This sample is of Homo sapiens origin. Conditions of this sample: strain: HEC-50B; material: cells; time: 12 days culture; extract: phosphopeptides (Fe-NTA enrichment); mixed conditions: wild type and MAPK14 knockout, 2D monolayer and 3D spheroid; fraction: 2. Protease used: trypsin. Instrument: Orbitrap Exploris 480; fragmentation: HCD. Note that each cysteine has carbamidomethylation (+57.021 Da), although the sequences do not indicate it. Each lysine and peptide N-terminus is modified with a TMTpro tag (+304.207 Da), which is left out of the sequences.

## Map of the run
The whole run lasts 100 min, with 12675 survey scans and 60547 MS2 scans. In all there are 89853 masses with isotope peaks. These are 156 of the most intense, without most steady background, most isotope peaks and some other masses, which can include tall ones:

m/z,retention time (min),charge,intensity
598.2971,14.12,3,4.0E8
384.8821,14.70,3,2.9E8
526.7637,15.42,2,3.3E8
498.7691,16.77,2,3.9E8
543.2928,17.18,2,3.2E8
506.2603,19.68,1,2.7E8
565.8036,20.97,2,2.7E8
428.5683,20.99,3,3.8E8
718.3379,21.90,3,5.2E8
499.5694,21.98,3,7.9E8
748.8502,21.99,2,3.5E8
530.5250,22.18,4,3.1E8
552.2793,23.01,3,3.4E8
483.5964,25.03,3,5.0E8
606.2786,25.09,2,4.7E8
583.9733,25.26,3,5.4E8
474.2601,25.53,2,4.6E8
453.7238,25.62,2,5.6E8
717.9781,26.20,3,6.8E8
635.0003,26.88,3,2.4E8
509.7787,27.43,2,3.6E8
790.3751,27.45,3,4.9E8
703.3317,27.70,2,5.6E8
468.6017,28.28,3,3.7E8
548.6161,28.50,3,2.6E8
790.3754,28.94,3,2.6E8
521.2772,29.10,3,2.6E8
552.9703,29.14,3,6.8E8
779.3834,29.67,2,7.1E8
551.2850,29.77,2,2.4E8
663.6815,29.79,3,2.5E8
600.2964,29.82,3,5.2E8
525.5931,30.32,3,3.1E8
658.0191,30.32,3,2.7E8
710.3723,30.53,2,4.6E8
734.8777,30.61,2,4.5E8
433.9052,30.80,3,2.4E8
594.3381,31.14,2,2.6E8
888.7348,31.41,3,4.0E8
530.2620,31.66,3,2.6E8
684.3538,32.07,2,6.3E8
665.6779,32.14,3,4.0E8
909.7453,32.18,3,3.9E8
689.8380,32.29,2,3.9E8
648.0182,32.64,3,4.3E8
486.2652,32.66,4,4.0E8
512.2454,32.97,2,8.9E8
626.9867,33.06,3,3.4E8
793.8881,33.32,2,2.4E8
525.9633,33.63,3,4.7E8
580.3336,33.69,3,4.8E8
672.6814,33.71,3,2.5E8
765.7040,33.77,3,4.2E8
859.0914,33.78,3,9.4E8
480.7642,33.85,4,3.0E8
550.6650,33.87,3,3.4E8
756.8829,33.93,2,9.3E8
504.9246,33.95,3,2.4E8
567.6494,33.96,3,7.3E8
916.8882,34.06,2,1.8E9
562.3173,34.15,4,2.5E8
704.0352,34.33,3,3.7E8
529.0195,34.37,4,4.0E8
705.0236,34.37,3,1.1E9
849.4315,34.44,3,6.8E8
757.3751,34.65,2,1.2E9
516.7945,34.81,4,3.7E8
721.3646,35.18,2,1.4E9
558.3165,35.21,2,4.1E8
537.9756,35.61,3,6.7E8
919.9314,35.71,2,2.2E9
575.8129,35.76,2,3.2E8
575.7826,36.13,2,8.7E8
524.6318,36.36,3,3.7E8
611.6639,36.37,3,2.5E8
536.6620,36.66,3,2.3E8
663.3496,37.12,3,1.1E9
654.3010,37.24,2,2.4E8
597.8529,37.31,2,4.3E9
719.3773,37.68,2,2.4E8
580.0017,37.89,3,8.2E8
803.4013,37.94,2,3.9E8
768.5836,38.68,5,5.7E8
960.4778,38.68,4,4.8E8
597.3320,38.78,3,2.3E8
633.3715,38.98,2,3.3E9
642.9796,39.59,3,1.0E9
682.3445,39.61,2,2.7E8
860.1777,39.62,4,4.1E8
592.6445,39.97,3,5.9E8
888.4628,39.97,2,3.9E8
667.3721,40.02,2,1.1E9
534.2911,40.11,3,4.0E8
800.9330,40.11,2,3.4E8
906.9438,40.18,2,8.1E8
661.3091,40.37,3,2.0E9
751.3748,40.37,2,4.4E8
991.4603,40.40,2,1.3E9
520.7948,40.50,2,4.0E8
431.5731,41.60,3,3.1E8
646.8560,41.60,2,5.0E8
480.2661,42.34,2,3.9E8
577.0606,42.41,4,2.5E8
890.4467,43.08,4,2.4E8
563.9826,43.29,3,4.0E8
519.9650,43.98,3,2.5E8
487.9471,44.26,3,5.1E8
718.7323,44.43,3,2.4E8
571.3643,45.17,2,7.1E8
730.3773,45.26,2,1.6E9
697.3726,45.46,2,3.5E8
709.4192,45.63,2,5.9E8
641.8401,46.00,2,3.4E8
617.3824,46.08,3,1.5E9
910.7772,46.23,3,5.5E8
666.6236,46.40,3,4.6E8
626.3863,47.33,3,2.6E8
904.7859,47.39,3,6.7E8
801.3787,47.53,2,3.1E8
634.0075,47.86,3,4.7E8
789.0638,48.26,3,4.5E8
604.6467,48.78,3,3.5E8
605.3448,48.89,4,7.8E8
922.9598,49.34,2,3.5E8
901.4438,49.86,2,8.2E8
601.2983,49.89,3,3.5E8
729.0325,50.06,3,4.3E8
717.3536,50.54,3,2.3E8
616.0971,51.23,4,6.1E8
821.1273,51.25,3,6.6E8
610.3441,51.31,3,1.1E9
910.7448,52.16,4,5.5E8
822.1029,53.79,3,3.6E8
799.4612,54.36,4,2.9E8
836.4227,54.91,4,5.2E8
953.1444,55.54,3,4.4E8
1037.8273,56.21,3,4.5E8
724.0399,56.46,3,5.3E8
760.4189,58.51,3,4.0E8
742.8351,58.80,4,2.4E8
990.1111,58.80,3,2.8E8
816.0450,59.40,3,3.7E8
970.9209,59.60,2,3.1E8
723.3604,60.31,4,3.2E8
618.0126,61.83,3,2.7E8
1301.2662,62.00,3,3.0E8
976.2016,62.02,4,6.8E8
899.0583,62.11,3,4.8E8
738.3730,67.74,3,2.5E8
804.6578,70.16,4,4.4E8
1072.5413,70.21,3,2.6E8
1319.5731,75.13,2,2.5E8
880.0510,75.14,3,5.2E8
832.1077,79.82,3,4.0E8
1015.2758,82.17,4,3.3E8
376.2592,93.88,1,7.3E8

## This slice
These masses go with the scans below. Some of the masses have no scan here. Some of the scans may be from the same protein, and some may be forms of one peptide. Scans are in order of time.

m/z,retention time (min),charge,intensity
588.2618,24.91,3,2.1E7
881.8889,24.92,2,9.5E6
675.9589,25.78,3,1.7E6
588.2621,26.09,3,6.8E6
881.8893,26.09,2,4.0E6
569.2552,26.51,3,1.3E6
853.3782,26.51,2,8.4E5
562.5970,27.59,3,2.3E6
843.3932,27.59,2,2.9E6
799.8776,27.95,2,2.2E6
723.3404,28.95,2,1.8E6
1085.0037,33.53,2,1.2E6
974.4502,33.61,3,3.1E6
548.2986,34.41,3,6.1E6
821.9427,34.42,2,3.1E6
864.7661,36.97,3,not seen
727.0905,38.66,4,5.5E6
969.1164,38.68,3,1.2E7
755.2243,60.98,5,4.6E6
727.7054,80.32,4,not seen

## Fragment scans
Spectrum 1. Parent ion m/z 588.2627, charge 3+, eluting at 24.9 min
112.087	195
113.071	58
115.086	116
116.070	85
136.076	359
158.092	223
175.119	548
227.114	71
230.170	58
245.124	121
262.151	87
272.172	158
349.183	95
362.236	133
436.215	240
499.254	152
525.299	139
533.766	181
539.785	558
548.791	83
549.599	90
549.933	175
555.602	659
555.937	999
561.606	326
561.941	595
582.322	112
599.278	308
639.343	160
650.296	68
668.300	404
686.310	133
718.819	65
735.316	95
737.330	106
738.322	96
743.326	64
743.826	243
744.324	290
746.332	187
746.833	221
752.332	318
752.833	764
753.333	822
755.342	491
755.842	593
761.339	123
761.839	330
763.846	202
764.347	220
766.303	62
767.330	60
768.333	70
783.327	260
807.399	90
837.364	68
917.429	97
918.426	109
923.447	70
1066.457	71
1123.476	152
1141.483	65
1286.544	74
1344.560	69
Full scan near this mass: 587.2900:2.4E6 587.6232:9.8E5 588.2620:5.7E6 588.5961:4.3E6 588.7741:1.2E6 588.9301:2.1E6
Matches:
1) GYGGSRDS[Phospho]YSSSR (high, 95%)
Protein: RNA-binding motif protein, X chromosome (RBMX, P38159) (or a close relative)
Fragment annotation:
555.94: prec-98(3+) M+1
555.60: prec-98(3+)
175.12: y1
668.30: y6-98
136.08: Imm-Y
599.28: y5
783.33: y7-98
436.22: y4
158.09: y1-17
112.09: Imm-R-17
533.77: b8-98(2+)
639.34: b4
499.25: b7(2+)
525.30: b2
362.24: b1
245.12: y2-17
582.32: b3
349.18: y3
262.15: y2

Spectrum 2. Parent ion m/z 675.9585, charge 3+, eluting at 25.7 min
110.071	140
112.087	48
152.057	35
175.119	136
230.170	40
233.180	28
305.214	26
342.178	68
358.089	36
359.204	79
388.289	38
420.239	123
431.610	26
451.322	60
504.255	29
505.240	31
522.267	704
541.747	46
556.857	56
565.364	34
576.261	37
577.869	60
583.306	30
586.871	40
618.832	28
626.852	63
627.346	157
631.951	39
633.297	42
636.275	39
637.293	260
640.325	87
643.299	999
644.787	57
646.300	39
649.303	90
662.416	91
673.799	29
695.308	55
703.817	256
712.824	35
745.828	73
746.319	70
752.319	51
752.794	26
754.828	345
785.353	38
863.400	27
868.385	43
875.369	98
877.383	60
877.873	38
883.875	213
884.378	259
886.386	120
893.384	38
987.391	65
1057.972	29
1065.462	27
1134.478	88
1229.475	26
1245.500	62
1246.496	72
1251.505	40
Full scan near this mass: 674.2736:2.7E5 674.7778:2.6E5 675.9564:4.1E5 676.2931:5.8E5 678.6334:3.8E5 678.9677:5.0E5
Matches:
1) DYGHS[Phospho]SSRDDYPSR (very high, 98%)
Protein: RNA-binding motif protein, X chromosome (RBMX, P38159) (or a close relative)
Fragment annotation:
643.30: prec-98(3+)
522.27: y4
754.83: y13-98(2+)
637.29: y5
703.82: b10-98(2+)
110.07: Imm-H
175.12: y1
420.24: b1
640.33: b3
359.20: y3
342.18: y3-17
877.38: b13-98(2+)
644.79: y11-98(2+)
752.32: y6
112.09: Imm-R-17
541.75: y9(2+)
646.30: b9-98(2+)
785.35: b11-98(2+)
576.26: y10-98(2+)
505.24: y4-17
583.31: b2
504.26: y4-18
1065.46: y9-17
305.21: whole tag

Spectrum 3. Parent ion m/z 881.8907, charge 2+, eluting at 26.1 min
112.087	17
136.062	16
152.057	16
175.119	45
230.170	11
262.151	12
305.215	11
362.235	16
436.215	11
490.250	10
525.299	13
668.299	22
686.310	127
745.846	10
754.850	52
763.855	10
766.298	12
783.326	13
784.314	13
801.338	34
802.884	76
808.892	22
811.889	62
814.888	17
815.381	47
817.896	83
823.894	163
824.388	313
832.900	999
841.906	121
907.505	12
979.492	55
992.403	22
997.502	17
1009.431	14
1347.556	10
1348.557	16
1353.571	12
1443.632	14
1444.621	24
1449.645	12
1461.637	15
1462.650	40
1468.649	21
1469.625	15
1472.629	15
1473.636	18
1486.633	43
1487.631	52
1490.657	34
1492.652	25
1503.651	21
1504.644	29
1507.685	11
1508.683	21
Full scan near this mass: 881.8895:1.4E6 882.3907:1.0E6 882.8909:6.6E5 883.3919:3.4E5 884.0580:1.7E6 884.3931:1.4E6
Same neutral mass as scan 1, at another charge. A modification may sit on another residue here, which would move the fragments between the two sites. Recurring here: that scan's b1, b2, y1, y2 and y4.
Matches:
1) GYGGS[Phospho]RDSYSSSR (very high, 99%)
Protein: RNA-binding motif protein, X chromosome (RBMX, P38159) (or a close relative)
Fragment annotation:
832.90: prec-98(2+)
686.31: y6
979.49: b7-98
175.12: y1
801.34: y7
668.30: y6-18
112.09: Imm-R-17
362.24: b1
784.31: y7-17
783.33: y7-18
525.30: b2
262.15: y2
436.22: y4
305.22: whole tag
490.25: b7-98(2+)
745.85: b12-98(2+)

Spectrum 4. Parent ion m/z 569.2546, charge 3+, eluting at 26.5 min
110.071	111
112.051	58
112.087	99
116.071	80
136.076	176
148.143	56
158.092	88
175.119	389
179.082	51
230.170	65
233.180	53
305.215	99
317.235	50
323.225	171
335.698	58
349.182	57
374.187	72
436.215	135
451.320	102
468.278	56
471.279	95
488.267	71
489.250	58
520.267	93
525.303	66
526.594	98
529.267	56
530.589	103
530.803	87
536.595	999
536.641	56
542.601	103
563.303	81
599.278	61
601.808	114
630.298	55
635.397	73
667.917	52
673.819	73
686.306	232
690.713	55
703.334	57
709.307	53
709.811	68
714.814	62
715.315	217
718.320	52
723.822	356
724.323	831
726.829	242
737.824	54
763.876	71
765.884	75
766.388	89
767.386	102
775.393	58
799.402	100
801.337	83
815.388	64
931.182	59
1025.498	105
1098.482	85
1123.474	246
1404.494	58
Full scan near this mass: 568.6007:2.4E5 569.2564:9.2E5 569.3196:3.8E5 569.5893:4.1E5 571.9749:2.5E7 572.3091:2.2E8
Relative to scan 1, the neutral mass is about 57.02 Da lighter. The peaks in common include that scan's y1, y3, y4 and y5. Shifted by that mass: that scan's b2 to 468.28 (b1 here), b3 to 525.30 (b2 here).
Matches:
1) YGGS[Phospho]RDSYSSSR (very high, 99%)
Protein: RNA-binding motif protein, X chromosome (RBMX, P38159) (or a close relative)
Fragment annotation:
536.60: prec-98(3+)
175.12: y1
686.31: y6
136.08: Imm-Y
436.22: y4
305.22: whole tag
112.09: Imm-R-17
158.09: y1-17
801.34: y7
673.82: b10-98(2+)
525.30: b2
599.28: y5
349.18: y3
468.28: b1
630.30: b9-98(2+)

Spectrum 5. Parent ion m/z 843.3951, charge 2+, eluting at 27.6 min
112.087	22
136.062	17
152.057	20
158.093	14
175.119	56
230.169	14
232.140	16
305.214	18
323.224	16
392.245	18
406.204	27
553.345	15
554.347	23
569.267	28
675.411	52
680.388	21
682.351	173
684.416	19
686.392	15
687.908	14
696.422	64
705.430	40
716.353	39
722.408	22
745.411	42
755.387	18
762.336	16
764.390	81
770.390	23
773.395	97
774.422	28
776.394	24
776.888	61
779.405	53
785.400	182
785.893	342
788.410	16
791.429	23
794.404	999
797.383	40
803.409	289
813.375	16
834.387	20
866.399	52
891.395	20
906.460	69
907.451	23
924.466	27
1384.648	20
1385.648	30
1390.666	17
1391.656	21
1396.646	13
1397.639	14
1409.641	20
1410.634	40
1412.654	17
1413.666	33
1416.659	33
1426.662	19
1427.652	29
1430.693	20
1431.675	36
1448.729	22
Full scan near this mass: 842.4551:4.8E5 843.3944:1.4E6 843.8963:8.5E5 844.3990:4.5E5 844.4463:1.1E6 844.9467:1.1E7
Matches:
1) SSSRS[Phospho]DLYSSGR (high, 95%)
Protein: RNA-binding motif protein, X chromosome (RBMX, P38159)
Fragment annotation:
794.40: prec-98(2+)
682.35: y6
906.46: b6-98
175.12: y1
866.40: y8-98
797.38: y7
569.27: y5
406.20: y4
791.43: b5-98
722.41: b4
112.09: Imm-R-17
834.39: prec-18(2+)
392.25: b1
305.21: whole tag
232.14: y2
158.09: y1-17

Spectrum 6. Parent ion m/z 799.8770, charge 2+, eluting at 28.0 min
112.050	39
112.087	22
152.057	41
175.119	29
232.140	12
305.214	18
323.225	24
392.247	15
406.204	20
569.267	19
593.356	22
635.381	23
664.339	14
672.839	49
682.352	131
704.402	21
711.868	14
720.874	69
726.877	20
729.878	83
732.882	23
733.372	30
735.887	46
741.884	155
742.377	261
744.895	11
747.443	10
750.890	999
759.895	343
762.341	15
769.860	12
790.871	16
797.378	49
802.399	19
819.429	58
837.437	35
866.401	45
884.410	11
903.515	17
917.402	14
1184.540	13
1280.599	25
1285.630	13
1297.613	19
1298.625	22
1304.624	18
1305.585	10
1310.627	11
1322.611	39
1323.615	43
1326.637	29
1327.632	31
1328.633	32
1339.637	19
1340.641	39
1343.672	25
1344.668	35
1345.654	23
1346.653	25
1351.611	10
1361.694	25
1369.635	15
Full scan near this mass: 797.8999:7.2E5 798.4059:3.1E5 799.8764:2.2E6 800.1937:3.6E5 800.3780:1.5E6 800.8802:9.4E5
Against scan 5, this peptide measures about 87.04 Da lighter. The peaks in common include scan 5's b1, y1, y2, y4, y5, y6 and y7. Moved by the same mass: scan 5's b4 to 635.38 (b3 here).
Matches:
1) SSRS[Phospho]DLYSSGR (moderate, 75%)
2) SS[Phospho]RSDLYSSGR (very low, 20%)
Protein: RNA-binding motif protein, X chromosome (RBMX, P38159)
Fragment annotation (first sequence):
750.89: prec-98(2+)
682.35: y6
819.43: b5-98
797.38: y7
866.40: y8-98
175.12: y1
635.38: b3
112.09: Imm-R-17
704.40: b4-98
406.20: y4
569.27: y5
305.21: whole tag
790.87: prec-18(2+)
392.25: b1
917.40: b5
664.34: y6-18
232.14: y2

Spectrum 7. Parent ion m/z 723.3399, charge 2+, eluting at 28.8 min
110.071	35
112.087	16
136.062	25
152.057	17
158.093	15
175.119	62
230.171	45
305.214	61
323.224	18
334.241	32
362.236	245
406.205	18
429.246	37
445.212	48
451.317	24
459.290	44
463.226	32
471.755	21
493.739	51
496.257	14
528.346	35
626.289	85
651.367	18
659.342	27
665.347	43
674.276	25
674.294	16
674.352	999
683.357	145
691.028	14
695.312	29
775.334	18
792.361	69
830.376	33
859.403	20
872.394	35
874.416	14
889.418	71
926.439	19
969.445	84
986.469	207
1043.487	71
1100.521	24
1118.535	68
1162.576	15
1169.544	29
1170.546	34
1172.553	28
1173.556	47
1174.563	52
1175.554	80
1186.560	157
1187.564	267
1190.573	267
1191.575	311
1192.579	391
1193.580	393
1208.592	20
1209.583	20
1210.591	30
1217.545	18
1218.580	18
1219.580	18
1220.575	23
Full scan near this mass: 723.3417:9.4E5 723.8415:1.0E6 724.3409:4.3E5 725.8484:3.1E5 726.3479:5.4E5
Matches:
1) GPPPS[Phospho]YGGSSR (very high, 99%)
Protein: RNA-binding motif protein, X chromosome (RBMX, P38159) (or a close relative)
Fragment annotation:
674.35: prec-98(2+)
362.24: b1
986.47: y10-98
626.29: y6
889.42: y9-98
792.36: y8-98
175.12: y1
305.21: whole tag
493.74: y10-98(2+)
445.21: y5-18
459.29: b2
528.35: a3
334.24: a1
463.23: y5
695.31: y7-98
406.21: y4
112.09: Imm-R-17
158.09: y1-17

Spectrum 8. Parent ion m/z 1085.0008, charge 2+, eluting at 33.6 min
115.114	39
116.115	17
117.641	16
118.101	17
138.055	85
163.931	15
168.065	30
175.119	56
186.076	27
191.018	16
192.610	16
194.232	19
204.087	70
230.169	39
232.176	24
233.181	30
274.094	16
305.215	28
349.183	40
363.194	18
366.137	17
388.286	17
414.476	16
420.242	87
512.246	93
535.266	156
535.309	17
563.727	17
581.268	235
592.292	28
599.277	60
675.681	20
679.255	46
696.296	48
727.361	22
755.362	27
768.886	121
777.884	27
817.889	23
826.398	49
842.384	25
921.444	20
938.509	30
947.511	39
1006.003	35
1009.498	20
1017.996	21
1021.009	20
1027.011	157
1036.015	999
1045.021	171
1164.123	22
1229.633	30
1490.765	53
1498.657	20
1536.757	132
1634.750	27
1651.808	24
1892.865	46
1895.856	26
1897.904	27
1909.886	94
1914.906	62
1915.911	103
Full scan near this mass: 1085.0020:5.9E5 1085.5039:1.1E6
Matches:
1) DDGYSTKDS[Phospho]YSSR (very high, 98%)
Protein: RNA-binding motif protein, X chromosome (RBMX, P38159) (or a close relative)
Fragment annotation:
1036.02: prec-98(2+)
581.27: y5-98
535.27: b2
1536.76: y11-98
768.89: y11-98(2+)
512.25: y4
420.24: b1
175.12: y1
1490.77: b8
826.40: y12-98(2+)
696.30: y6-98
679.26: y5
349.18: y3
1229.63: y8-98
592.29: b3
305.22: whole tag
1634.75: y11
755.36: b4
842.38: b5
1651.81: y12-98
817.89: y11(2+)
727.36: a4

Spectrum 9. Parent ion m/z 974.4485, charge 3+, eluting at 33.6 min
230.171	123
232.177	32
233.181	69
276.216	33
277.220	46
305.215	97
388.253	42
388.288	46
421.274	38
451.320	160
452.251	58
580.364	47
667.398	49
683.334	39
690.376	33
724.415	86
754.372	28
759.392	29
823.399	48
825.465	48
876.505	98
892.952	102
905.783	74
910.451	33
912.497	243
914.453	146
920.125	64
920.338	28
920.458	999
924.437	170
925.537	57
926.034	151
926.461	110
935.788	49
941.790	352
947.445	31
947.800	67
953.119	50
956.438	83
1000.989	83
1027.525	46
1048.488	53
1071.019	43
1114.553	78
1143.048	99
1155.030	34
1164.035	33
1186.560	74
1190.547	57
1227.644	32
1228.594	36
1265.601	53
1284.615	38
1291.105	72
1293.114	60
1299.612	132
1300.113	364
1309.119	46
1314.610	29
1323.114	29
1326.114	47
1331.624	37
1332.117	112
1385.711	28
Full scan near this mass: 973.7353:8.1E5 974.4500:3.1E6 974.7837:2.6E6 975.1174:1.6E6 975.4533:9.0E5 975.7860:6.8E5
Matches:
1) M[Oxidation]SGSAS[Phospho]SENREGTLSDSTGSEK (high, 95%)
Protein: Trans-Golgi network integral membrane protein 2 (TGOLN2, O43493)
Fragment annotation:
941.79: prec-98(3+)
912.50: y6
451.32: y1
892.95: y14(2+)
1143.05: y20-98(2+)
305.22: whole tag
724.42: y4
956.44: b16-98(2+)
1000.99: y16(2+)
1114.55: y8
1186.56: y21-98(2+)
452.25: b1
953.12: prec-64(3+)
667.40: y3
825.47: y5
823.40: b6-98
580.36: y2
1027.53: y7
1071.02: y18-98(2+)
683.33: b4
690.38: b5-64
1227.64: y9
754.37: b5
1385.71: y11

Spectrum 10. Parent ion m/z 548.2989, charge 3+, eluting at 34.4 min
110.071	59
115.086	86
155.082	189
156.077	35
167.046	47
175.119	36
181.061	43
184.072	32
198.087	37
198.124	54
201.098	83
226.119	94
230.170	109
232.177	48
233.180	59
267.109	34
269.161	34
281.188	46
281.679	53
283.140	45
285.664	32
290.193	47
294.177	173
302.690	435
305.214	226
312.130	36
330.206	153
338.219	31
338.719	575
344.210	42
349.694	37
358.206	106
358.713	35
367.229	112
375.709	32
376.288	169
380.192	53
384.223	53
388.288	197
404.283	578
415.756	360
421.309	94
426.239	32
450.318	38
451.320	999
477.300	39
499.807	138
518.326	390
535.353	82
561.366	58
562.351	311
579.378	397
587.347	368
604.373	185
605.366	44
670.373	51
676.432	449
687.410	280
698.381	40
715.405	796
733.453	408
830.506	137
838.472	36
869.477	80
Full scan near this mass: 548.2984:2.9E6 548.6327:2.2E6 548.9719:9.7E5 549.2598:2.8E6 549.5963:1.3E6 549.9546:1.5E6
Matches:
1) VNS[Phospho]QPGPQK (very high, 99%)
Protein: Ubiquitin-associated and SH3 domain-containing protein B (UBASH3B, Q8TF42)
Fragment annotation:
451.32: y1
715.41: b4-98
404.28: b1
338.72: y3(2+)
676.43: y3
733.45: y4
579.38: y2
518.33: b2
587.35: b3-98
415.76: y5(2+)
562.35: y2-17
305.21: whole tag
155.08: int PG
376.29: a1
330.21: y3-17(2+)
830.51: y5
367.23: y4(2+)
226.12: int QP
869.48: b6-98
561.37: y2-18
198.12: int QP-28
380.19: int QPGP
281.68: y2-17(2+)
290.19: y2(2+)
283.14: int QPG
358.71: y4-17(2+)

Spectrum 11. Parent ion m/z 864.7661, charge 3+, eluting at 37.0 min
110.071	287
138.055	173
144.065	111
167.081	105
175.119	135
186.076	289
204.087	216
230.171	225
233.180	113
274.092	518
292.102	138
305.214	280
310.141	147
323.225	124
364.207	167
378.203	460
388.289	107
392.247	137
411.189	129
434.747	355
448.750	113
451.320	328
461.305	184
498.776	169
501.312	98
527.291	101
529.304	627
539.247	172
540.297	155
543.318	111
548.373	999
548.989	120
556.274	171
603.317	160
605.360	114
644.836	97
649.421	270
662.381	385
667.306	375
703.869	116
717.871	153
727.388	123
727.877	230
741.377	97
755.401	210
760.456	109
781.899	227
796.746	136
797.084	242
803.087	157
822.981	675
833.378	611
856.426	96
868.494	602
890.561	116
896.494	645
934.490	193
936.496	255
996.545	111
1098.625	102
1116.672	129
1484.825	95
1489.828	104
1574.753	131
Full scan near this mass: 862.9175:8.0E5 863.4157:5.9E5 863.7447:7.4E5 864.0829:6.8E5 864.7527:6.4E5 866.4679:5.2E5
Matches:
1) SHPELQTPK + O-linked sugar of composition HexNAc1Hex1NeuAc2 (+947.323 Da) (site open) (high, 90%)
Protein: Trans-Golgi network integral membrane protein 2 (TGOLN2, O43493)
Fragment annotation:
548.37: y2
822.98: Y0(2+)
529.30: b2
868.49: b5
274.09: NeuAc-H2O
378.20: b4(2+)
434.75: b5(2+)
451.32: y1
186.08: HexNAc-H2O
110.07: Imm-H
305.21: whole tag
649.42: y3
204.09: HexNAc
755.40: b4
138.06: HexNAc fragment
498.78: b6(2+)
540.30: b7-18(2+)
292.10: NeuAc
392.25: b1
1116.67: y7
548.99: Y0(3+)
890.56: y5
144.07: HexNAc fragment
996.55: b6
760.46: y4-17
501.31: a2

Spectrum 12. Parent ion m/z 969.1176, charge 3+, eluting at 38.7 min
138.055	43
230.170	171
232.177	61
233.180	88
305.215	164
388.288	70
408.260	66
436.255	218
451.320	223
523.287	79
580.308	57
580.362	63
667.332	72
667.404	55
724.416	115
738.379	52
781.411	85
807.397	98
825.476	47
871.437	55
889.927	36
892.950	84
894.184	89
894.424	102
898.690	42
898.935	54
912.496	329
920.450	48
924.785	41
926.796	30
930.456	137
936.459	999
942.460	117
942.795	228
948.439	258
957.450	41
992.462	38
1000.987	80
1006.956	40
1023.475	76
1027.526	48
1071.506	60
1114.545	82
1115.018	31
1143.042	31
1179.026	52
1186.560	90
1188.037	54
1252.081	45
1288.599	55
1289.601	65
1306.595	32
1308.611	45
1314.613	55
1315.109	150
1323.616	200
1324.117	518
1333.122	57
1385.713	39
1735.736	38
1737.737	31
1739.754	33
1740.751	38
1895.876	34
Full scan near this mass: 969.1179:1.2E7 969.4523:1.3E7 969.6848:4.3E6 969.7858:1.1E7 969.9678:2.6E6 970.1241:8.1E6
Relative to scan 9, the neutral mass is about 15.99 Da lighter. Shared peaks include scan 9's y2, y4, y6, y7, y8, y11, y14(2+) and y16(2+). Moved by the same mass: scan 9's b1 to 436.26, b5 to 738.38.
Matches:
1) MSGSAS[Phospho]SENREGTLSDSTGSEK (high, 95%)
Protein: Trans-Golgi network integral membrane protein 2 (TGOLN2, O43493)
Fragment annotation:
936.46: prec-98(3+)
912.50: y6
948.44: b16-98(2+)
451.32: y1
436.26: b1
305.22: whole tag
724.42: y4
894.42: b7-98
807.40: b6-98
1186.56: y21-98(2+)
892.95: y14(2+)
1114.55: y8
1000.99: y16(2+)
523.29: b2
1023.48: b8-98
408.26: a1
580.36: y2
580.31: b3
1179.03: b21-98(2+)
738.38: b5
1027.53: y7
1385.71: y11
1895.88: b16-98
1143.04: y20-98(2+)

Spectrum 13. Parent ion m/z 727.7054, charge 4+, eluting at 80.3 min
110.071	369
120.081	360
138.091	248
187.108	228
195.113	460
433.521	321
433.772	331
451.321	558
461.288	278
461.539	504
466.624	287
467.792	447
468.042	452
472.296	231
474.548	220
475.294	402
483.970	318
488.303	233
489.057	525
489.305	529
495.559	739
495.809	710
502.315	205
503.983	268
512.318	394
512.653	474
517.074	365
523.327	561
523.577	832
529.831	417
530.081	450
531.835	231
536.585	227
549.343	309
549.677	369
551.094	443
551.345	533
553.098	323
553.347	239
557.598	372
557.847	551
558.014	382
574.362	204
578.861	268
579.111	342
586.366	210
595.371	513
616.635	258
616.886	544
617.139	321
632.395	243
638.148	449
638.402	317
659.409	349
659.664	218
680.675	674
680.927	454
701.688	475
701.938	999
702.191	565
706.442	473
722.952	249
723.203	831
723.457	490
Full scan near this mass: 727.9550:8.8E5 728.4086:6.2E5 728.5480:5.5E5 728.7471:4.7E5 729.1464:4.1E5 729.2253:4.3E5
Matches: no reliable match

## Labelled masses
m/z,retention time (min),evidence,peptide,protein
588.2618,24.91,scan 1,GYGGSRDS[Phospho]YSSSR,RBMX (or a close relative)
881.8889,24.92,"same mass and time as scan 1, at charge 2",GYGGSRDS[Phospho]YSSSR,RBMX (or a close relative)
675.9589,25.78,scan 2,DYGHS[Phospho]SSRDDYPSR,RBMX (or a close relative)
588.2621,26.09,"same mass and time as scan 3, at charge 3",GYGGS[Phospho]RDSYSSSR,RBMX (or a close relative)
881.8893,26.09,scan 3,GYGGS[Phospho]RDSYSSSR,RBMX (or a close relative)
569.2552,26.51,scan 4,YGGS[Phospho]RDSYSSSR,RBMX (or a close relative)
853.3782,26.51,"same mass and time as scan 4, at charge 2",YGGS[Phospho]RDSYSSSR,RBMX (or a close relative)
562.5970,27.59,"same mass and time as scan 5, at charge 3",SSSRS[Phospho]DLYSSGR,RBMX
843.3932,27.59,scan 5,SSSRS[Phospho]DLYSSGR,RBMX
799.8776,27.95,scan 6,SSRS[Phospho]DLYSSGR (site uncertain),RBMX
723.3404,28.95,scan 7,GPPPS[Phospho]YGGSSR,RBMX (or a close relative)
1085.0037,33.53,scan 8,DDGYSTKDS[Phospho]YSSR,RBMX (or a close relative)
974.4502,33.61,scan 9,M[Oxidation]SGSAS[Phospho]SENREGTLSDSTGSEK,TGOLN2
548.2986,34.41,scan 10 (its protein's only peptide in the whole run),VNS[Phospho]QPGPQK,UBASH3B (rests on one peptide)
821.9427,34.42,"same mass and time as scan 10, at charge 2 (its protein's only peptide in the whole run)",VNS[Phospho]QPGPQK,UBASH3B (rests on one peptide)
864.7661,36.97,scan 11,SHPELQTPK + O-linked sugar of composition HexNAc1Hex1NeuAc2 (+947.323 Da) (site open),TGOLN2
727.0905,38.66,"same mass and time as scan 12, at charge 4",MSGSAS[Phospho]SENREGTLSDSTGSEK,TGOLN2
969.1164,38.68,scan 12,MSGSAS[Phospho]SENREGTLSDSTGSEK,TGOLN2
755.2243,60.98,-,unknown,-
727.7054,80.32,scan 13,unknown,-

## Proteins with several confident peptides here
- Scans 1, 2, 3, 4, 5, 6, 7 and 8: 7 peptides of RNA-binding motif protein, X chromosome (RBMX, P38159). These scans cover residues 211-223, 245-258, 299-309 and 319-339 of its 391 residues. 5 of the peptides could also come from a close relative.
- Scans 9, 11 and 12: 2 peptides of Trans-Golgi network integral membrane protein 2 (TGOLN2, O43493). These scans cover residues 126-134 and 346-367 of its 437 residues.